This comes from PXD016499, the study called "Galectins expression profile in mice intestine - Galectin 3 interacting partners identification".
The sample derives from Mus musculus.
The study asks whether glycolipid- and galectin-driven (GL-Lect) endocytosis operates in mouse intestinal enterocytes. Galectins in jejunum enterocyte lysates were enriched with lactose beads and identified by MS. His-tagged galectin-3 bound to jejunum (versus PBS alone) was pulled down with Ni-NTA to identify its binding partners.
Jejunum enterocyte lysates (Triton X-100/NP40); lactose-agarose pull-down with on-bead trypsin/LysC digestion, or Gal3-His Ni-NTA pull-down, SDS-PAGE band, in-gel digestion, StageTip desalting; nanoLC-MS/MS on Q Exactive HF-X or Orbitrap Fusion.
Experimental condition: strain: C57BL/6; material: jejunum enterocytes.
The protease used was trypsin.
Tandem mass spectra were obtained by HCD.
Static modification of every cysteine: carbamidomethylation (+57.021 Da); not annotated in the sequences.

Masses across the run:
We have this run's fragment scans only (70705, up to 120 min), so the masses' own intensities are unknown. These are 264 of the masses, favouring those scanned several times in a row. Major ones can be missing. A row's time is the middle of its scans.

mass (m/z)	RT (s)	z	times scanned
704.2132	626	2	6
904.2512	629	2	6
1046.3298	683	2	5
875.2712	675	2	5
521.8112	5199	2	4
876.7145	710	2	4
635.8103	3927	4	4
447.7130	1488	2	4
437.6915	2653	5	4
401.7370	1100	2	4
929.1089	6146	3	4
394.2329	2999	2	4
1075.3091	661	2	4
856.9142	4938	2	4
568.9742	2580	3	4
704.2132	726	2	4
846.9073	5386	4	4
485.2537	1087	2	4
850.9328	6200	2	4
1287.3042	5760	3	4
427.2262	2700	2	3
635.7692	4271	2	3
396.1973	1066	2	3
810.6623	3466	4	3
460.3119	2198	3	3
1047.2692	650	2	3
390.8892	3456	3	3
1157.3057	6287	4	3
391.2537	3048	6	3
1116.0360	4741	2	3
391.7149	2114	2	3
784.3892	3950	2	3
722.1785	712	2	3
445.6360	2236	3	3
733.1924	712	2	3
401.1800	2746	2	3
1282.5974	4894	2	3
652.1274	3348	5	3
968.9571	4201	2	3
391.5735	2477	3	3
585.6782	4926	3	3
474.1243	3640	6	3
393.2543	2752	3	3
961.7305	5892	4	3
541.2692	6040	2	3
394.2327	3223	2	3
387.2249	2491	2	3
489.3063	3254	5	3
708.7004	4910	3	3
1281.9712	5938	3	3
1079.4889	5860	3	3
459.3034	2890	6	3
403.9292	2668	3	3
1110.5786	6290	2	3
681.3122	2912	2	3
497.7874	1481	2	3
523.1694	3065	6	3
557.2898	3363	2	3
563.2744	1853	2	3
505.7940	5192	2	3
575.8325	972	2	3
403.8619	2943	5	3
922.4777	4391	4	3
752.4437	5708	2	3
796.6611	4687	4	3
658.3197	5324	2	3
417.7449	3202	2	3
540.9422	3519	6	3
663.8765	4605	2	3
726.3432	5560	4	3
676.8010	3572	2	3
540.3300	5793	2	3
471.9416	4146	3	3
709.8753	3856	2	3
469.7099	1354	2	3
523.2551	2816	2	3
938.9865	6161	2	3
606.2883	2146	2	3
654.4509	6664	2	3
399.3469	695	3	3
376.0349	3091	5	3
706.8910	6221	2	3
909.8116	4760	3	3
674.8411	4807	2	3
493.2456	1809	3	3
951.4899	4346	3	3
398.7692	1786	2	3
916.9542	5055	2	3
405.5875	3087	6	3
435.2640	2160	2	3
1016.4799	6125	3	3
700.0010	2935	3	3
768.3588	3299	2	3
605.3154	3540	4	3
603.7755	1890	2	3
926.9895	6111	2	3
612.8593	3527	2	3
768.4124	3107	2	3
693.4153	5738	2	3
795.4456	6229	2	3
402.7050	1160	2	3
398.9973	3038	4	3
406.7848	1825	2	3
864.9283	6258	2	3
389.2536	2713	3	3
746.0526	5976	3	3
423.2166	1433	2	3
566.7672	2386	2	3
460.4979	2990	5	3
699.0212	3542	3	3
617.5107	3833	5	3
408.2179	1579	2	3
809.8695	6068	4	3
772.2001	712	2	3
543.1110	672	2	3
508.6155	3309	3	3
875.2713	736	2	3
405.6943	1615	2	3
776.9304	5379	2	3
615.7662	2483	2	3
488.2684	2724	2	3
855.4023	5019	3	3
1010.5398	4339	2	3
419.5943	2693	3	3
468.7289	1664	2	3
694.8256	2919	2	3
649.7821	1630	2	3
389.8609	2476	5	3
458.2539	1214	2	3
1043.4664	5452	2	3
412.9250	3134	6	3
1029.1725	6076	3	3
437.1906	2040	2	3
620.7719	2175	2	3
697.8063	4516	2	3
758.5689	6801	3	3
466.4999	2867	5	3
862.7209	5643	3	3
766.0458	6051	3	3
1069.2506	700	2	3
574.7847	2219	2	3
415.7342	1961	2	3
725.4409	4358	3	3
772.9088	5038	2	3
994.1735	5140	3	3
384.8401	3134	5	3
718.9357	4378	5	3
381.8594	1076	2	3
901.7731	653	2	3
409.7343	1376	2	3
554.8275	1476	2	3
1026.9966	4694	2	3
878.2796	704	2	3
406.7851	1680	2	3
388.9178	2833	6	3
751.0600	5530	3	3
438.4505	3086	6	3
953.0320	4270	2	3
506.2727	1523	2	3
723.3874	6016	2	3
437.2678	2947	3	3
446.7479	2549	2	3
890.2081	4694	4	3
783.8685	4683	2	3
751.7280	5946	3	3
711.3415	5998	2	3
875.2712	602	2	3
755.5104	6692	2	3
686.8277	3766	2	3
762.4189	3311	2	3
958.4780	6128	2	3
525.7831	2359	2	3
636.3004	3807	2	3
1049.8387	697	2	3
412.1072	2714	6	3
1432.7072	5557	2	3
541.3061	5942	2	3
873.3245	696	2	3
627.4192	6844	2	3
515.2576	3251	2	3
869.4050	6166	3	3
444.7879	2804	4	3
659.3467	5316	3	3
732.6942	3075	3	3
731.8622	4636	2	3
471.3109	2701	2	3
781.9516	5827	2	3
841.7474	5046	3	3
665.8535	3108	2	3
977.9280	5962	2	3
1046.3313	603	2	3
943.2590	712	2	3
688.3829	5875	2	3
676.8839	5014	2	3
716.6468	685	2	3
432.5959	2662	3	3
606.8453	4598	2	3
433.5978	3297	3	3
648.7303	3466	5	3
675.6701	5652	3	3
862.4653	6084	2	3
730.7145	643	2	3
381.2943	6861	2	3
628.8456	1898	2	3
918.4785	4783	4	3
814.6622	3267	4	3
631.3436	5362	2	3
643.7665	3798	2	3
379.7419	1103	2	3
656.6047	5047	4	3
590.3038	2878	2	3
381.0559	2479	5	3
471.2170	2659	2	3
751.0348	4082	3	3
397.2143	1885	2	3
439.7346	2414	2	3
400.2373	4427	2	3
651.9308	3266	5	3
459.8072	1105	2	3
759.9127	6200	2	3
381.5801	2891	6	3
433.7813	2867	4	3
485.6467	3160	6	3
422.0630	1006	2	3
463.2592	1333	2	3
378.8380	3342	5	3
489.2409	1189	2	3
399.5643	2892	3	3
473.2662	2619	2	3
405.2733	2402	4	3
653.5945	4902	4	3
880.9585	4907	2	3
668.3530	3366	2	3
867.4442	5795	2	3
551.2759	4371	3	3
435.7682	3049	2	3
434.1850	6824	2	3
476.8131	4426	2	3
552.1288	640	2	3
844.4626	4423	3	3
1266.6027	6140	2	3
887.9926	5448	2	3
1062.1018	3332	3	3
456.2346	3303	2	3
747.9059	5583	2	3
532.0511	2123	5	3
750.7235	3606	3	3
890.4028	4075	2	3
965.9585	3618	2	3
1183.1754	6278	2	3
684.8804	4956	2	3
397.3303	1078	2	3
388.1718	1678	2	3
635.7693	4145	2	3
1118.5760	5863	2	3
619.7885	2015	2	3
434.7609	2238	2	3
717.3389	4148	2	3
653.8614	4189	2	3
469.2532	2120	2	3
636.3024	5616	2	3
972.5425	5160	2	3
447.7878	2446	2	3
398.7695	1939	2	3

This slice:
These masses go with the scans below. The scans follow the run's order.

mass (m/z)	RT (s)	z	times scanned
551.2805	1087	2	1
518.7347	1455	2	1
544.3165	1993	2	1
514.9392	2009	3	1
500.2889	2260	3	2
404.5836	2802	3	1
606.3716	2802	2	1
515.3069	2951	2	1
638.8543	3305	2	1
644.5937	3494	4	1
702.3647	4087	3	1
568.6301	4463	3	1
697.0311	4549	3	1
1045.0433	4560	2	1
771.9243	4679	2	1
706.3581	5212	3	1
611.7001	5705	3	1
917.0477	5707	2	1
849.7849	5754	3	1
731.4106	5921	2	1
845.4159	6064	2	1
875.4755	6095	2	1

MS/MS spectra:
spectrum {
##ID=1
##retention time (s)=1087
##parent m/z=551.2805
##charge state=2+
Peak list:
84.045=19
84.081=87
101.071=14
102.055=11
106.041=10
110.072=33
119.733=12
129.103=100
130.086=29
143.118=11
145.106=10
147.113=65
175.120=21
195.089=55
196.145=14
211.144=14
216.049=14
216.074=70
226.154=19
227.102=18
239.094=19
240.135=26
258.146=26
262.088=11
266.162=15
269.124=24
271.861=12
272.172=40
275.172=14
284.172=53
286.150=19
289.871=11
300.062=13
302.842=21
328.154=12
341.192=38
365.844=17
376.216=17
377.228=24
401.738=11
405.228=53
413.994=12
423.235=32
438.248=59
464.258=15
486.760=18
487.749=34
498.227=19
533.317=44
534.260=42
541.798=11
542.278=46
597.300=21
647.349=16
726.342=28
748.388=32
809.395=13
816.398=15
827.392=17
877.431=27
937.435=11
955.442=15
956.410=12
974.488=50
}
Top candidate: ERPDVETQK
How sure: very high
Explained peaks:
m/z 129.103: y1-H2O+
m/z 84.081: Imm-K-NH3
m/z 147.113: y1+
m/z 542.278: prec-H2O++
m/z 130.086: y1-NH3+
m/z 726.342: b6+
m/z 258.146: y2-NH3+
m/z 269.124: b2-NH3+
m/z 597.300: b5+
m/z 286.150: b2+
m/z 498.227: b4+
m/z 84.045: Imm-E-H2O
m/z 486.760: y8++
m/z 376.216: y3+
m/z 827.392: b7+
m/z 816.398: y7+
m/z 955.442: b8+
m/z 101.071: Imm-Q
m/z 275.172: y2+
m/z 102.055: a1+
m/z 937.435: b8-H2O+
Likely interfering peptide: KPETLGSNTR, charge 2, m/z 551.80; its peaks: y1+ 175.120, b2+ 226.154, y5+ 534.260, y6+ 647.349, y8+ 877.431, y9+ 974.488

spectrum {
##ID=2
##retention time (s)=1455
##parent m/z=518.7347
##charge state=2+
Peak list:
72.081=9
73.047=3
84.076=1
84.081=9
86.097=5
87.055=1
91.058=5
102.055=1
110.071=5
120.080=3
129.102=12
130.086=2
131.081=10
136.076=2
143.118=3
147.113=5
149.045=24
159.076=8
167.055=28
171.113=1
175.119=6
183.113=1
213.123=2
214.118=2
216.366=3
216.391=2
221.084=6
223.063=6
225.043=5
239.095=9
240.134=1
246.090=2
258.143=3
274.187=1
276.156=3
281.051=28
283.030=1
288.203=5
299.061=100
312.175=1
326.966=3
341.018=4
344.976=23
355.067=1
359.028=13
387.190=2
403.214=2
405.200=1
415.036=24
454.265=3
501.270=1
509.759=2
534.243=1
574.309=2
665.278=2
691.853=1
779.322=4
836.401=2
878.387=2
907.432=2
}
Top candidate: SAVNMEEEK
How sure: high
Explained peaks:
m/z 129.102: y1-H2O+
m/z 131.081: a2+
m/z 84.081: Imm-K-NH3
m/z 72.081: Imm-V
m/z 159.076: b2+
m/z 147.113: y1+
m/z 779.322: y6+
m/z 258.143: b3+
m/z 276.156: y2+
m/z 130.086: y1-NH3+
m/z 665.278: y5+
m/z 878.387: y7+
m/z 387.190: y3-H2O+
m/z 534.243: y4+
m/z 87.055: Imm-N
m/z 405.200: y3+
m/z 102.055: Imm-E
m/z 240.134: b3-H2O+

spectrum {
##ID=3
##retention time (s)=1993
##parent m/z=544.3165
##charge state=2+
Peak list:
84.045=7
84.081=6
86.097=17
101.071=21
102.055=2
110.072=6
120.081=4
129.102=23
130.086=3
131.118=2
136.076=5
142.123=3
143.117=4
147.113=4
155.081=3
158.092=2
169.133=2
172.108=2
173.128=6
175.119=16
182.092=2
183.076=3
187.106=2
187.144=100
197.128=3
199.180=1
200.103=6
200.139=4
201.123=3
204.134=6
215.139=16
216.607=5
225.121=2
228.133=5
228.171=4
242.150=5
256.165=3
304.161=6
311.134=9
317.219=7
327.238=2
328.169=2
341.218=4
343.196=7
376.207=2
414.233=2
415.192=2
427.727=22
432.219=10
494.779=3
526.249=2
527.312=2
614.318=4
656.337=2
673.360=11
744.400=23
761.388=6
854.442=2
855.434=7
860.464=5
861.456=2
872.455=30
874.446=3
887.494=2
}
Top candidate: VKVFGPGVER
How sure: high
Explained peaks:
m/z 175.119: y1+
m/z 84.045: Imm-E-H2O
m/z 84.081: Imm-K-NH3
m/z 304.161: y2+
m/z 761.388: y7+
m/z 860.464: y8+
m/z 120.081: Imm-F
m/z 228.171: b2+
m/z 614.318: y6+
m/z 494.779: y9++
m/z 327.238: b3+
m/z 158.092: y1-NH3+
m/z 102.055: Imm-E
Likely interfering peptide: TIQAQLQER, charge 2, m/z 543.80; its peaks: b2+ 215.139, b3+ 343.196, b4+ 414.233, y3+ 432.219, y5+ 673.360, y6+ 744.400, y7+ 872.455

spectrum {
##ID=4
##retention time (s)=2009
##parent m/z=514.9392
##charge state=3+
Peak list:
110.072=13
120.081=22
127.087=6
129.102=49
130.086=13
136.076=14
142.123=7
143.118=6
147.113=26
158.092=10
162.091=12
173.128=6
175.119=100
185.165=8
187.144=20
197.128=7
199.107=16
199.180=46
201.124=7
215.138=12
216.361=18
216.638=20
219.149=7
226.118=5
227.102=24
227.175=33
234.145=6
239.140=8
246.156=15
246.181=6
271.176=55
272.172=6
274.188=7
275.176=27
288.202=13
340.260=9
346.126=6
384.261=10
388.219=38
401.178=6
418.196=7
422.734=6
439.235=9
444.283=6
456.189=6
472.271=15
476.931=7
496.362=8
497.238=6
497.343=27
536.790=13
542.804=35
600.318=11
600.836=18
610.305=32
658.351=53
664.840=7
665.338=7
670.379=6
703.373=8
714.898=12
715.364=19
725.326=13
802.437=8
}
Top candidate: LTEDPEKQTLPGSK
How sure: very high
Explained peaks:
m/z 129.102: y1-H2O+
m/z 388.219: y4+
m/z 542.804: y10++
m/z 147.113: y1+
m/z 187.144: a2+
m/z 715.364: y13++
m/z 130.086: y1-NH3+
m/z 215.138: b2+
m/z 600.318: y11++
m/z 665.338: y12++ isotope
m/z 664.840: y12++
m/z 197.128: b2-H2O+
m/z 234.145: y2+

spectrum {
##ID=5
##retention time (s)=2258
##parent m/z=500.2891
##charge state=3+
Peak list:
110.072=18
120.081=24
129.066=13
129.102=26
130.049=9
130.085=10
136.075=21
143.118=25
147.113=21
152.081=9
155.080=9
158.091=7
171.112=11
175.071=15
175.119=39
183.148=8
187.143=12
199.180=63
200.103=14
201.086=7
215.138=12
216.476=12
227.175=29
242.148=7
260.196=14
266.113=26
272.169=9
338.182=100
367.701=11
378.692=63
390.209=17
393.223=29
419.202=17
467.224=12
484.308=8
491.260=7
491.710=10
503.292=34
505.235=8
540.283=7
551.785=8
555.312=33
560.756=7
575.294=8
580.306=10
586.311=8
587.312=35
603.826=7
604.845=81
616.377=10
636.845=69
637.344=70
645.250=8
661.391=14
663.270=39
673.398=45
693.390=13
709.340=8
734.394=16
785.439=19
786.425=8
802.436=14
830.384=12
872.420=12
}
Top candidate: LLVAARPTAVNM[+15.9949]AR
How sure: high
Explained peaks:
m/z 604.845: y12-CH4SO++
m/z 637.344: y12++ isotope
m/z 636.845: y12++
m/z 199.180: a2+
m/z 175.119: y1+
m/z 587.312: y11++
m/z 555.312: y11-CH4SO++
m/z 227.175: b2+
m/z 661.391: y13-CH4SO++
m/z 693.390: y13++
m/z 158.091: y1-NH3+

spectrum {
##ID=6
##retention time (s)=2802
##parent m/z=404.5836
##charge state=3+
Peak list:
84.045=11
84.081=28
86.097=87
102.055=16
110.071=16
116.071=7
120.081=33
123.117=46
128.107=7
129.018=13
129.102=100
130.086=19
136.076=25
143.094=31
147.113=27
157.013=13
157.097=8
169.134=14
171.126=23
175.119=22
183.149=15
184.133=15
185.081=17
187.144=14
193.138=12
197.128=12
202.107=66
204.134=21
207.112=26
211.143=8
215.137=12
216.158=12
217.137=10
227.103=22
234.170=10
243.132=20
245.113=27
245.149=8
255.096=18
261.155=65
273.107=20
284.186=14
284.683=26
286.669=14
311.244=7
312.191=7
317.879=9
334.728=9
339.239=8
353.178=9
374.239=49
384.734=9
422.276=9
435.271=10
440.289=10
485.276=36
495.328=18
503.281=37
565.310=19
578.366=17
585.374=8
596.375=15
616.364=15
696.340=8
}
Top candidate: GVKPITLELGGK
How sure: very high
Explained peaks:
m/z 129.102: a2+
m/z 86.097: Imm-L/I
m/z 261.155: y3+
m/z 374.239: y4+
m/z 503.281: y5+
m/z 84.081: Imm-K-NH3
m/z 147.113: y1+
m/z 204.134: y2+
m/z 130.086: y1-NH3+
m/z 495.328: b5+
m/z 578.366: b6-H2O+
m/z 102.055: Imm-E
m/z 596.375: b6+
m/z 616.364: y6+
m/z 84.045: Imm-E-H2O
m/z 440.289: KPIT internal
m/z 339.239: KPI internal
m/z 157.097: b2+
m/z 312.191: PIT internal

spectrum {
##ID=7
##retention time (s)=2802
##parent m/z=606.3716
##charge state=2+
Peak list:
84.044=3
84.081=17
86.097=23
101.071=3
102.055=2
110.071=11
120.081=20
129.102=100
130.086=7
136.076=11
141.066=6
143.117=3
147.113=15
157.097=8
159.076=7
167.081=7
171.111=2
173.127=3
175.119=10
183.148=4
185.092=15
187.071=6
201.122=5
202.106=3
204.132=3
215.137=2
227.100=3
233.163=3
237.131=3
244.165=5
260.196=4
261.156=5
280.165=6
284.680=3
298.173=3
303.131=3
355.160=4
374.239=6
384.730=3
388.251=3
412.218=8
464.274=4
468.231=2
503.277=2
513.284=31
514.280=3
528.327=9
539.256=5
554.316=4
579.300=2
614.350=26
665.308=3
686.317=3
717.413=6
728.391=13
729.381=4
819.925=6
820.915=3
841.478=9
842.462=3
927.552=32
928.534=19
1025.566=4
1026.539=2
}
The same neutral mass as scan 6, in a different charge state and at about the same time. Recurring here: scan 6's b2+, y1+, y2+, y3+, y4+ and y5+.
Top candidate: GVKPITLELGGK
How sure: very high
Explained peaks:
m/z 129.102: a2+
m/z 927.552: y9+
m/z 86.097: Imm-L/I
m/z 84.081: Imm-K-NH3
m/z 147.113: y1+
m/z 528.327: y10++
m/z 157.097: b2+
m/z 130.086: y1-NH3+
m/z 717.413: y7+
m/z 374.239: y4+
m/z 261.156: y3+
m/z 554.316: PITLE internal
m/z 464.274: y9++
m/z 204.132: y2+
m/z 84.044: Imm-E-H2O
m/z 503.277: y5+
m/z 102.055: Imm-E
Likely interfering peptide: ADPSLNPEQLK, charge 2, m/z 606.32; its peaks: b2+ 187.071, y2+ 260.196, y3+ 388.251, y5+ 614.350, y6+ 728.391, y7+ 841.478, y9+ 1025.566

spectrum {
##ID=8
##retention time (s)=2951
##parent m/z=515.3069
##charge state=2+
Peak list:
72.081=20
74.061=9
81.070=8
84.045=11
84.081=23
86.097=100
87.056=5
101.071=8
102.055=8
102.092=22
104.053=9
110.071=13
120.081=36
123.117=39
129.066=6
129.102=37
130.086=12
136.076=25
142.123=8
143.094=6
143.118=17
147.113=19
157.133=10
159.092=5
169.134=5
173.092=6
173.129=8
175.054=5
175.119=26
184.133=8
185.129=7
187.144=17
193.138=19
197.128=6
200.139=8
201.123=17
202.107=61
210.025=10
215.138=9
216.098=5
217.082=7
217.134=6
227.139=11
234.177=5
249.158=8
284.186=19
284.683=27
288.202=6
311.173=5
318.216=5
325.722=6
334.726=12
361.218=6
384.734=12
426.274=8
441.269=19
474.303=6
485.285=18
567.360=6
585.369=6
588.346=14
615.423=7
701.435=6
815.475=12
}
Top candidate: LTNLNLVSR
How sure: very high
Explained peaks:
m/z 86.097: Imm-L/I
m/z 175.119: y1+
m/z 72.081: Imm-V
m/z 187.144: a2+
m/z 588.346: y5+
m/z 815.475: y7+
m/z 74.061: Imm-T
m/z 215.138: b2+
m/z 197.128: b2-H2O+
m/z 474.303: y4+
m/z 701.435: y6+
m/z 361.218: y3+
m/z 87.056: Imm-N
m/z 311.173: b3-H2O+

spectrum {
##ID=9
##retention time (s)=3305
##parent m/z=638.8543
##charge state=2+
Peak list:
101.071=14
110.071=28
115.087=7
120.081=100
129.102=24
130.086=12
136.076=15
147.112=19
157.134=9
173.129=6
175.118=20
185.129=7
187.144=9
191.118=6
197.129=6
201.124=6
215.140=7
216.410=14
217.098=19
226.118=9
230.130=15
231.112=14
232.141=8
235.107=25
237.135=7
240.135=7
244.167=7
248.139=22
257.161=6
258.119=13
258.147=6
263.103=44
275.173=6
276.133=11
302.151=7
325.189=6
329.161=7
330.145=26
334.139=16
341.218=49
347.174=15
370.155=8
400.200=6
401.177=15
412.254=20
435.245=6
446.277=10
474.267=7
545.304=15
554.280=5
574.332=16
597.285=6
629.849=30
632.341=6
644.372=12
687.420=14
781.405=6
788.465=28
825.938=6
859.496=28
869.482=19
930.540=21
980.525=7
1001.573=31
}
Top candidate: QFAAATIQTIGR
How sure: very high
Explained peaks:
m/z 120.081: Imm-F
m/z 1001.573: y10+
m/z 629.849: prec-H2O++
m/z 788.465: y7+
m/z 859.496: y8+
m/z 330.145: b3-NH3+
m/z 248.139: a2+
m/z 930.540: y9+
m/z 175.118: y1+
m/z 574.332: y5+
m/z 401.177: b4-NH3+
m/z 347.174: b3+
m/z 687.420: y6+
m/z 101.071: a1+
m/z 258.119: b2-H2O+
m/z 276.133: b2+
m/z 446.277: y4+
m/z 187.144: TI-CO internal
m/z 232.141: y2+
m/z 215.140: TI internal
m/z 329.161: b3-H2O+
m/z 400.200: b4-H2O+
m/z 197.129: TI-H2O internal
Likely interfering peptide: FDALTMHVQPQVAAQQK, charge 3, m/z 638.00; its peaks: y1+ 147.112, b2+ 263.103, y2+ 275.173, b3+ 334.139, y4+ 474.267, y5+ 545.304, y6+ 644.372, y8+ 869.482

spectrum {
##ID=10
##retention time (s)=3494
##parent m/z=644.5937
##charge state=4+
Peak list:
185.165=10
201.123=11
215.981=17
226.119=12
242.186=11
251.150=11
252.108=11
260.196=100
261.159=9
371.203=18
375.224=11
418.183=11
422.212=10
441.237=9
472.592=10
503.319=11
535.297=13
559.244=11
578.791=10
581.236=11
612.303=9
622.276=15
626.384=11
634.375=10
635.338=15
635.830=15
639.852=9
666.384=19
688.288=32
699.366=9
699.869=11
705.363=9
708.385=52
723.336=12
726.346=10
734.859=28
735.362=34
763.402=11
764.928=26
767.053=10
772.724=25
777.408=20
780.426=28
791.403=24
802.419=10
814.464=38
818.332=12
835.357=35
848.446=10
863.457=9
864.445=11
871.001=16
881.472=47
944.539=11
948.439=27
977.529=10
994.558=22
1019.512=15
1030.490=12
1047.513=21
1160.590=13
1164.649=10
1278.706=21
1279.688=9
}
Top candidate: SDKNNEFIVIHNGIITNYKDLK
How sure: very high
Explained peaks:
m/z 260.196: y2+
m/z 708.385: y12++
m/z 881.472: y7+
m/z 814.464: y14++
m/z 835.357: b7+
m/z 735.362: b13++ isotope
m/z 688.288: b6+
m/z 734.859: b13++
m/z 780.426: y6+
m/z 948.439: b8+
m/z 764.928: y13++
m/z 772.724: b20+++
m/z 791.403: b14++
m/z 994.558: y8+
m/z 1047.513: b9+
m/z 1278.706: y11+
m/z 666.384: y5+
m/z 871.001: y15++
m/z 1019.512: a9+
m/z 1160.590: b10+
m/z 818.332: b7-NH3+
m/z 1030.490: b9-NH3+
m/z 763.402: y6-NH3+
m/z 375.224: y3+
m/z 864.445: y7-NH3+
m/z 559.244: b5+
m/z 242.186: y2-H2O+
m/z 699.869: y12-NH3++
m/z 251.150: IH internal
m/z 252.108: HN internal
m/z 503.319: y4+
m/z 418.183: b7++
m/z 944.539: y16++
m/z 422.212: IHNG internal
m/z 726.346: b13-NH3++
m/z 472.592: y12+++
m/z 1164.649: y10+
m/z 977.529: y8-NH3+
m/z 441.237: y7++
m/z 639.852: y11++
m/z 863.457: y7-H2O+
m/z 261.159: FI internal

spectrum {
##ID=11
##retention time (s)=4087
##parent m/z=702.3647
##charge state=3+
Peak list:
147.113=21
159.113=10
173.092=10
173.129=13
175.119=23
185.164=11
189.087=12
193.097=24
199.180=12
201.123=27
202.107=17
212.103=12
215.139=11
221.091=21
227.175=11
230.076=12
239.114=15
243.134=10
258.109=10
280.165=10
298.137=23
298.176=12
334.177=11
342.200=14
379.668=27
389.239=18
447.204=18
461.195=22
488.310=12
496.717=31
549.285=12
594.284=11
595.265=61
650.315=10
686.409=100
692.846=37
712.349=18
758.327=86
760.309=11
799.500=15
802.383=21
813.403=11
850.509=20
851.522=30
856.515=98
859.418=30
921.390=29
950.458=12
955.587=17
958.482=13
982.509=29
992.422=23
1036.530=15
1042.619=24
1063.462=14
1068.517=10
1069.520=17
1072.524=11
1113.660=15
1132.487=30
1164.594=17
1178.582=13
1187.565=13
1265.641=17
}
Top candidate: HVGGPM[+15.9949]YYAASVGLPTVLEK
How sure: very high
Explained peaks:
m/z 686.409: y6+
m/z 856.515: y8+
m/z 758.327: b7+
m/z 595.265: b6+
m/z 496.717: b9++
m/z 1132.487: b11-H2O+
m/z 921.390: b8+
m/z 379.668: b7++
m/z 201.123: TV internal
m/z 1042.619: y10+
m/z 992.422: b9+
m/z 298.137: b6++
m/z 461.195: b8++
m/z 147.113: y1+
m/z 389.239: y3+
m/z 955.587: y9+
m/z 799.500: y7+
m/z 1113.660: y11+
m/z 342.200: VLE internal
m/z 1063.462: b10+
m/z 173.129: TV-CO internal
m/z 488.310: y4+
m/z 298.176: PTV internal
m/z 212.103: GGP internal
m/z 215.139: LE-CO internal
m/z 280.165: PTV-H2O internal
m/z 243.134: LE internal

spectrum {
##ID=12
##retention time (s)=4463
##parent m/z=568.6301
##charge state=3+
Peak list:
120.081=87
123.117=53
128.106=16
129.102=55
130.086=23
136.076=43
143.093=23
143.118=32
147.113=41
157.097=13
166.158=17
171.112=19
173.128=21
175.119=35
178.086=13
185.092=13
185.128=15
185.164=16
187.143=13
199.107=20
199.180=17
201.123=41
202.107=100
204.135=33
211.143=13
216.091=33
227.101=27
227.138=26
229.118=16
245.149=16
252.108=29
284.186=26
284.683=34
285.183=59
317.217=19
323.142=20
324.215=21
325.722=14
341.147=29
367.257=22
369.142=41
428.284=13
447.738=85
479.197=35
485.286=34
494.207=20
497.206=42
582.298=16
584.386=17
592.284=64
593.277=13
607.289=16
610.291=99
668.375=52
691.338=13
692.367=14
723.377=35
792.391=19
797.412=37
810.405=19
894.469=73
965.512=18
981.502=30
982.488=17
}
Top candidate: HNASSLLSPEGFFLGK
How sure: very high
Explained peaks:
m/z 610.291: b6+
m/z 120.081: Imm-F
m/z 447.738: y8++
m/z 894.469: y8+
m/z 592.284: b6-H2O+
m/z 129.102: y1-H2O+
m/z 668.375: y6+
m/z 497.206: b5+
m/z 147.113: y1+
m/z 201.123: SL internal
m/z 797.412: y7+
m/z 479.197: b5-H2O+
m/z 723.377: b7+
m/z 204.135: y2+
m/z 143.118: LG-CO internal
m/z 981.502: y9+
m/z 252.108: b2+
m/z 227.101: PE internal
m/z 130.086: y1-NH3+
m/z 173.128: SL-CO internal
m/z 199.107: PE-CO internal
m/z 323.142: b3+
m/z 792.391: b8-H2O+
m/z 171.112: LG internal
m/z 317.217: y3+
m/z 810.405: b8+
m/z 582.298: a6+
m/z 157.097: SP-CO internal
m/z 185.092: SP internal
m/z 691.338: PEGFFL internal

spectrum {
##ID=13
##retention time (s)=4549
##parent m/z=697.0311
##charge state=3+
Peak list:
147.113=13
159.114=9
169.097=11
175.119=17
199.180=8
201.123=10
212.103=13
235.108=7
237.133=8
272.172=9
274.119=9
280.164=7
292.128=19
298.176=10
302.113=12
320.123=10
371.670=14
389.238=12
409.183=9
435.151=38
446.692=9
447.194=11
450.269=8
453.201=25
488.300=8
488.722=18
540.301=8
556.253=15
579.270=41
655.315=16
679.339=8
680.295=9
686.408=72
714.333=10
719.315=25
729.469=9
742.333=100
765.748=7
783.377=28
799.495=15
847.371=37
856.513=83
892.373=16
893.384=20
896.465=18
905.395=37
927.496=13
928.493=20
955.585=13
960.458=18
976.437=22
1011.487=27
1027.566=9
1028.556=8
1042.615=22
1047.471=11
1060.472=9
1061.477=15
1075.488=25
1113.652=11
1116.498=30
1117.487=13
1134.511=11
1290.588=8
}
Compared with scan 11, the neutral mass is about 16.00 Da lighter. Shared peaks include scan 11's y1+, y3+, y6+, y7+, y8+, y9+, y10+ and y11+. Shifted by that mass, divided by the ion's charge: that scan's b6+ to 579.270, b7+ to 742.333, b7++ to 371.670, b8+ to 905.395, b8++ to 453.201.
Top candidate: HVGGPMYYAASVGLPTVLEK
How sure: very high
Explained peaks:
m/z 742.333: b7+
m/z 856.513: y8+
m/z 686.408: y6+
m/z 579.270: b6+
m/z 905.395: b8+
m/z 1116.498: b11-H2O+
m/z 453.201: b8++
m/z 1042.615: y10+
m/z 976.437: b9+
m/z 488.722: b9++
m/z 799.495: y7+
m/z 371.670: b7++
m/z 147.113: y1+
m/z 212.103: GGP internal
m/z 955.585: y9+
m/z 389.238: y3+
m/z 1134.511: b11+
m/z 1047.471: b10+
m/z 1113.652: y11+
m/z 201.123: TV internal
m/z 714.333: a7+
m/z 298.176: PTV internal
m/z 1290.588: b13+
m/z 540.301: PTVLE internal
m/z 237.133: b2+
m/z 280.164: PTV-H2O internal
m/z 235.108: YA internal

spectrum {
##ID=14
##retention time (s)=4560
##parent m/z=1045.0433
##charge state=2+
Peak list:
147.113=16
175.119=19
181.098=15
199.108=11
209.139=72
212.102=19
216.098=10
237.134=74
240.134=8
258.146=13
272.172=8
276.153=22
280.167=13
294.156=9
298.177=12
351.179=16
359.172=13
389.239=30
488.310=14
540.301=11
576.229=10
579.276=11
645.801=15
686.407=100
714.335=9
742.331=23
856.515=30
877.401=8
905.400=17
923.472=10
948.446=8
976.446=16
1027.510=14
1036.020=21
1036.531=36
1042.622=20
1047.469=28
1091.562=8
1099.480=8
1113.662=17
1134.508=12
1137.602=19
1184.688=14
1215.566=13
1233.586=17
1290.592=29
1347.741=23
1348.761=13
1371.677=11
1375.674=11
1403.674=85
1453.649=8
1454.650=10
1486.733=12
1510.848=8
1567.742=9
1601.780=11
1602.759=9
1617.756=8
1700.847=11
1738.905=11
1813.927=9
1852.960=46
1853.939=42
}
Same neutral mass as scan 13, at another charge and at about the same time. Shared peaks include that scan's b11+, b13+, y1+, y3+, y6+, y8+, y10+ and y11+.
Top candidate: HVGGPMYYAASVGLPTVLEK
How sure: very high
Explained peaks:
m/z 686.407: y6+
m/z 1403.674: b14+
m/z 237.134: b2+
m/z 209.139: a2+
m/z 1852.960: y18+
m/z 1036.531: prec-NH3++
m/z 856.515: y8+
m/z 389.239: y3+
m/z 1290.592: b13+
m/z 1047.469: b10+
m/z 742.331: b7+
m/z 1347.741: y13+
m/z 276.153: y2+
m/z 1036.020: prec-H2O++
m/z 1042.622: y10+
m/z 212.102: GGP internal
m/z 1113.662: y11+
m/z 905.400: b8+
m/z 1233.586: b12+
m/z 147.113: y1+
m/z 351.179: b4+
m/z 976.446: b9+
m/z 645.801: b13++
m/z 181.098: PT-H2O internal
m/z 488.310: y4+
m/z 1184.688: y12+
m/z 258.146: y2-H2O+
m/z 1215.566: b12-H2O+
m/z 280.167: PTV-H2O internal
m/z 298.177: PTV internal
m/z 1134.508: b11+
m/z 199.108: PT internal
m/z 1700.847: b17+
m/z 1738.905: y16+
m/z 540.301: PTVLE internal
m/z 1601.780: b16+
m/z 579.276: b6+
m/z 294.156: b3+
m/z 1813.927: b18+
m/z 714.335: a7+
m/z 877.401: a8+
m/z 948.446: a9+

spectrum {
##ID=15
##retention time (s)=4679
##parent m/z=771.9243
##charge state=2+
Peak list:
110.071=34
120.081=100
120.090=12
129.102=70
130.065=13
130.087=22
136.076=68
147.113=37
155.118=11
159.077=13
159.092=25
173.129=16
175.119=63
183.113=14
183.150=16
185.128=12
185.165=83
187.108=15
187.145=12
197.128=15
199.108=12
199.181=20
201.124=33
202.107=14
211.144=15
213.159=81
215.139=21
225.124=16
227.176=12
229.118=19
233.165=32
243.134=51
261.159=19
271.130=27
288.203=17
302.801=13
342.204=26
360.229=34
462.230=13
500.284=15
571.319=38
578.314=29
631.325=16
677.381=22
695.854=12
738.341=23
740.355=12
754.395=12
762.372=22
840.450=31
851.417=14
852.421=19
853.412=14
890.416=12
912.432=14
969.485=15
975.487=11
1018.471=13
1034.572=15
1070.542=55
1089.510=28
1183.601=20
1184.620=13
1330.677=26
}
Top candidate: VIFITEYVSSGSLK
How sure: very high
Explained peaks:
m/z 120.081: Imm-F
m/z 185.165: a2+
m/z 213.159: b2+
m/z 129.102: y1-H2O+
m/z 136.076: Imm-Y
m/z 1070.542: y10+
m/z 147.113: y1+
m/z 360.229: b3+
m/z 840.450: y8+
m/z 578.314: y6+
m/z 1330.677: y12+
m/z 130.087: y1-NH3+
m/z 677.381: y7+
m/z 1183.601: y11+
m/z 969.485: y9+
m/z 1034.572: b9-H2O+

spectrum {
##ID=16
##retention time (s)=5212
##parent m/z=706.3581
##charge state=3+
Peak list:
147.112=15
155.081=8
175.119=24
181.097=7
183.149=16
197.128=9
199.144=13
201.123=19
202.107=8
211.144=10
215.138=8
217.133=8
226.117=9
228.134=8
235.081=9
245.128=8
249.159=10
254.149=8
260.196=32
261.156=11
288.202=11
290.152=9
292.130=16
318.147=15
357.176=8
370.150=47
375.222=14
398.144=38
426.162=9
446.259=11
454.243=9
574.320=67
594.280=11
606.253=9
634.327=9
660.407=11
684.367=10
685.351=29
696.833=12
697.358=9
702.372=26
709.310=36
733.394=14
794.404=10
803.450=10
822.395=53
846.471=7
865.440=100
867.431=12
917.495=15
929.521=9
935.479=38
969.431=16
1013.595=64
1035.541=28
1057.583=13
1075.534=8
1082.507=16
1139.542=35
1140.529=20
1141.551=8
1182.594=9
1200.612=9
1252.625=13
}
Top candidate: IDLDHDLIM[+15.9949]GIYQGAADLK
How sure: very high
Explained peaks:
m/z 865.440: y8+
m/z 574.320: y6+
m/z 822.395: b7+
m/z 935.479: b8+
m/z 709.310: b6+
m/z 1139.542: b10+
m/z 260.196: y2+
m/z 685.351: y7-NH3+
m/z 1035.541: y10+
m/z 702.372: y7+
m/z 201.123: a2+
m/z 292.130: YQ internal
m/z 1082.507: b9+
m/z 318.147: IM[+15.9949]G internal
m/z 147.112: y1+
m/z 375.222: y3+
m/z 1252.625: b11+
m/z 594.280: b5+
m/z 446.259: y4+
m/z 794.404: a7+
m/z 684.367: y7-H2O+
m/z 1182.594: y11+
m/z 1075.534: b10-CH4SO+

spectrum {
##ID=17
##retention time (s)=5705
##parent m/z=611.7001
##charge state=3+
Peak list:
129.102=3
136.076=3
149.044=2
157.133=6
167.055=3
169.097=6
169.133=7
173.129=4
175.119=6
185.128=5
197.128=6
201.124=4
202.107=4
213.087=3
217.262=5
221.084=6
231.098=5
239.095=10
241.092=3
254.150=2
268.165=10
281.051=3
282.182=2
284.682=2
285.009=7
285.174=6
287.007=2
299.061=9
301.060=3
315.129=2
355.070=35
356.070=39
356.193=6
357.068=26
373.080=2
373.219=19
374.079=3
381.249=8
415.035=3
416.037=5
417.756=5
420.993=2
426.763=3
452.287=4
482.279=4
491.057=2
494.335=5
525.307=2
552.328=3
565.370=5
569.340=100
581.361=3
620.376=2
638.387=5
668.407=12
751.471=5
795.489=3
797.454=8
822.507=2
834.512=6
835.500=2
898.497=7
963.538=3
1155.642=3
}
Top candidate: LAPAVLLSGLTEVPVPTR
How sure: very high
Explained peaks:
m/z 569.340: y5+
m/z 373.219: y3+
m/z 668.407: y6+
m/z 268.165: PAV internal
m/z 381.249: PAVL internal
m/z 797.454: y7+
m/z 898.497: y8+
m/z 285.174: y5++
m/z 356.193: y3-NH3+
m/z 157.133: a2+
m/z 175.119: y1+
m/z 494.335: PAVLL internal
m/z 565.370: b6+
m/z 185.128: b2+
m/z 452.287: b5+
m/z 1155.642: y11+
m/z 822.507: b9+
m/z 282.182: b3+

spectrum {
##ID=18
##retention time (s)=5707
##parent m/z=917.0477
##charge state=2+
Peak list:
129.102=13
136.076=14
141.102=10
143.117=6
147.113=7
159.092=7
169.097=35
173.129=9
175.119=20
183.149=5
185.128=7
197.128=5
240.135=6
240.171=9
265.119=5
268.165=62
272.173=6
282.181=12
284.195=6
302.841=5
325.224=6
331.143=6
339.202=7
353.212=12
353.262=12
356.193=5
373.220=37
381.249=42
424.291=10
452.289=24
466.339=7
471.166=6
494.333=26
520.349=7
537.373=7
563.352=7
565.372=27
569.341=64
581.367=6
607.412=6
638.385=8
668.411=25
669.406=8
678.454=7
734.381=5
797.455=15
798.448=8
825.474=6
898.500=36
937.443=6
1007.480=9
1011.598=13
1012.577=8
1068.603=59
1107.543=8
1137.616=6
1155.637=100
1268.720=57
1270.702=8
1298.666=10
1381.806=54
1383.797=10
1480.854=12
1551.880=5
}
Same neutral mass as scan 17, in a different charge state and at about the same time. Recurring here: that scan's b6+, y1+, y3+, y5+, y6+, y7+, y8+ and y11+.
Top candidate: LAPAVLLSGLTEVPVPTR
How sure: very high
Explained peaks:
m/z 1155.637: y11+
m/z 569.341: y5+
m/z 268.165: PAV internal
m/z 1068.603: y10+
m/z 1268.720: y12+
m/z 1381.806: y13+
m/z 381.249: PAVL internal
m/z 373.220: y3+
m/z 898.500: y8+
m/z 169.097: AP internal
m/z 565.372: b6+
m/z 494.333: PAVLL internal
m/z 668.411: y6+
m/z 452.289: b5+
m/z 175.119: y1+
m/z 797.455: y7+
m/z 282.181: b3+
m/z 424.291: a5+
m/z 141.102: AP-CO internal
m/z 537.373: a6+
m/z 185.128: b2+
m/z 678.454: b7+
m/z 339.202: APAV internal
m/z 240.135: APA internal
m/z 581.367: PAVLLS internal
m/z 1137.616: y11-H2O+
m/z 284.195: AVL internal
m/z 197.128: VP internal
m/z 356.193: y3-NH3+

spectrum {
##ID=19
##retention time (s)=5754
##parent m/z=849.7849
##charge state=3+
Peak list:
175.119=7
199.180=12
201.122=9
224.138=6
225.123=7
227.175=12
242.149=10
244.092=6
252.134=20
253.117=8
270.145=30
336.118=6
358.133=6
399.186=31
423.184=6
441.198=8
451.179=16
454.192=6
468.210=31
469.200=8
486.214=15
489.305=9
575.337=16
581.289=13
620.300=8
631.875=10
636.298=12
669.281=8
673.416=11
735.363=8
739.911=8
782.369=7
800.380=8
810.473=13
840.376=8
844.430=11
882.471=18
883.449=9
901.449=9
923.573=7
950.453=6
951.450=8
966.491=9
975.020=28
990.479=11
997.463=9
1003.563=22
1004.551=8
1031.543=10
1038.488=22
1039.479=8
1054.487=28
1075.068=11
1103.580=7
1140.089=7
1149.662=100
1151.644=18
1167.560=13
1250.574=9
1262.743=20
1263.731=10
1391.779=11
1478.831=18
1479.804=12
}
Top candidate: [+42.0106]-INESIGQGDLSELPELHALTAGLK
How sure: high
Explained peaks:
m/z 1149.662: y11+
m/z 468.210: b4-H2O+
m/z 399.186: b3+
m/z 270.145: b2+
m/z 975.020: y19++
m/z 1262.743: y12+
m/z 252.134: b2-H2O+
m/z 882.471: y17++
m/z 1478.831: y14+
m/z 575.337: y11++
m/z 486.214: b4+
m/z 810.473: y8+
m/z 581.289: b5-H2O+
m/z 1391.779: y13+
m/z 673.416: y7+
m/z 1075.068: y21++
m/z 631.875: y12++
m/z 242.149: a2+
m/z 1031.543: y20++
m/z 966.491: y19-NH3++
m/z 201.122: SI internal
m/z 489.305: y5+
m/z 469.200: b4-NH3+
m/z 739.911: y14++
m/z 253.117: b2-NH3+
m/z 923.573: y9+
m/z 358.133: GQGD internal
m/z 244.092: NE internal

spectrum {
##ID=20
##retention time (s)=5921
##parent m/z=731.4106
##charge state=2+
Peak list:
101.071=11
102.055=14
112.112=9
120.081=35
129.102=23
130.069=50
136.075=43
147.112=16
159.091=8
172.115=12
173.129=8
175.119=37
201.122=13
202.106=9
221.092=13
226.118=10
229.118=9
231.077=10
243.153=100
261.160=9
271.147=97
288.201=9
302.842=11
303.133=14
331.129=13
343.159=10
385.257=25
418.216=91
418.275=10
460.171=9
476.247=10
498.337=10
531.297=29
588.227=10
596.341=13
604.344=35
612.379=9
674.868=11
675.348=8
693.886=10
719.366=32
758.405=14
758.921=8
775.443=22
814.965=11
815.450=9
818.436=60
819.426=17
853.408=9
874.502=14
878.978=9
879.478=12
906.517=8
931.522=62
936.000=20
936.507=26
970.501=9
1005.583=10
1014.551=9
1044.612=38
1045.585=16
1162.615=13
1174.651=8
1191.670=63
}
Top candidate: [+26.0157]-IMFLLVDKETAR
How sure: very low
Explained peaks:
m/z 243.153: a2+
m/z 271.147: b2+
m/z 418.216: b3+
m/z 1191.670: y10+
m/z 931.522: y8+
m/z 818.436: y7+
m/z 1044.612: y9+
m/z 175.119: y1+
m/z 604.344: y5+
m/z 120.081: Imm-F
m/z 719.366: y6+
m/z 531.297: b4+
m/z 102.055: Imm-E
m/z 596.341: y10++
m/z 476.247: y4+
m/z 261.160: FL internal
m/z 112.112: a1+
m/z 1174.651: y10-NH3+

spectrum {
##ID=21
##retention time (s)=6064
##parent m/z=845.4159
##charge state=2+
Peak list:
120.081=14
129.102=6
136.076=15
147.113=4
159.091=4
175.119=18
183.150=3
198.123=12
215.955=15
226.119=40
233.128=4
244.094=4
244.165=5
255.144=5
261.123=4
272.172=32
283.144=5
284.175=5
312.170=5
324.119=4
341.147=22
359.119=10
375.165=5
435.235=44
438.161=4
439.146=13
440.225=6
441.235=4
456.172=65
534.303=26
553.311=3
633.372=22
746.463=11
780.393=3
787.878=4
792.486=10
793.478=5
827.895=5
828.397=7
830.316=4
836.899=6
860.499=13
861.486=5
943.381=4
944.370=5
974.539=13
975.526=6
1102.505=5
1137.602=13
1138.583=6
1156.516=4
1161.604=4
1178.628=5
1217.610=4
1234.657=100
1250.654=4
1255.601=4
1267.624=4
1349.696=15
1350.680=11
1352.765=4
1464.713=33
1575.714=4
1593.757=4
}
Top candidate: PQDDPYNNLVVYPR
How sure: very high
Explained peaks:
m/z 1234.657: y10+
m/z 456.172: b4+
m/z 435.235: y3+
m/z 226.119: b2+
m/z 1464.713: y12+
m/z 272.172: y2+
m/z 534.303: y4+
m/z 341.147: b3+
m/z 633.372: y5+
m/z 175.119: y1+
m/z 1349.696: y11+
m/z 136.076: Imm-Y
m/z 860.499: y7+
m/z 974.539: y8+
m/z 1137.602: y9+
m/z 439.146: b4-NH3+
m/z 198.123: a2+
m/z 746.463: y6+
m/z 359.119: QDD internal
m/z 836.899: prec-NH3++
m/z 255.144: y2-NH3+
m/z 375.165: PYN internal
m/z 944.370: b8+
m/z 244.094: QD internal
m/z 233.128: PY-CO internal
m/z 261.123: PY internal
m/z 438.161: b4-H2O+
m/z 1255.601: b11+
m/z 1156.516: b10+
m/z 324.119: b3-NH3+
m/z 787.878: y13-H2O++

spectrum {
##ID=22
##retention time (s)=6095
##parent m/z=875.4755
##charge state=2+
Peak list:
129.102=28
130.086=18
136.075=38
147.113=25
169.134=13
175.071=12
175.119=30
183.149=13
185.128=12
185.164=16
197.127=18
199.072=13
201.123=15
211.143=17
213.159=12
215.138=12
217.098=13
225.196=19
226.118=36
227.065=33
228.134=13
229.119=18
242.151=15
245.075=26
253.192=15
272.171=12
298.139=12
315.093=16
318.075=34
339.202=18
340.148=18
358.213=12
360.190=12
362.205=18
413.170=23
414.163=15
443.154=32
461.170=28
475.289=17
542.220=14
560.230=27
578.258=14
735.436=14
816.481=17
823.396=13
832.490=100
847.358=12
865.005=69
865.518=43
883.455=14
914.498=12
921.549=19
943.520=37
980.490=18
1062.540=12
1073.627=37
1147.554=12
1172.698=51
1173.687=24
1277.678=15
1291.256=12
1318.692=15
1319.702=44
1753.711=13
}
Top candidate: EDFSVVLQPFLLNTK
How sure: very high
Explained peaks:
m/z 832.490: y7+
m/z 1172.698: y10+
m/z 943.520: y8-NH3+
m/z 1073.627: y9+
m/z 227.065: b2-H2O+
m/z 129.102: y1-H2O+
m/z 461.170: b4-H2O+
m/z 560.230: b5-H2O+
m/z 245.075: b2+
m/z 147.113: y1+
m/z 362.205: y3+
m/z 130.086: y1-NH3+
m/z 339.202: LQP internal
m/z 475.289: y4+
m/z 735.436: y6+
m/z 358.213: PFL internal

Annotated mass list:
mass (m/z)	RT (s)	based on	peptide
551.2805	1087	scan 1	ERPDVETQK
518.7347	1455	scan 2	SAVNMEEEK
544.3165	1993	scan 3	VKVFGPGVER
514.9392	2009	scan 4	LTEDPEKQTLPGSK
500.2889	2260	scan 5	LLVAARPTAVNM[+15.9949]AR
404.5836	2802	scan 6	GVKPITLELGGK
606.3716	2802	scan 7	GVKPITLELGGK
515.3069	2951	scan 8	LTNLNLVSR
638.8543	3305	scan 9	QFAAATIQTIGR
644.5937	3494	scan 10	SDKNNEFIVIHNGIITNYKDLK
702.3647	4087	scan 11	HVGGPM[+15.9949]YYAASVGLPTVLEK
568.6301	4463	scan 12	HNASSLLSPEGFFLGK
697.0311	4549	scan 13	HVGGPMYYAASVGLPTVLEK
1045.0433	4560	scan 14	HVGGPMYYAASVGLPTVLEK
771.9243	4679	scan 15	VIFITEYVSSGSLK
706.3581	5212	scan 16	IDLDHDLIM[+15.9949]GIYQGAADLK
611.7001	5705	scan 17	LAPAVLLSGLTEVPVPTR
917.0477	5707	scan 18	LAPAVLLSGLTEVPVPTR
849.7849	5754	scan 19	[+42.0106]-INESIGQGDLSELPELHALTAGLK
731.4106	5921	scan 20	[+26.0157]-IMFLLVDKETAR (only a guess)
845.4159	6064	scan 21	PQDDPYNNLVVYPR
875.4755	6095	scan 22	EDFSVVLQPFLLNTK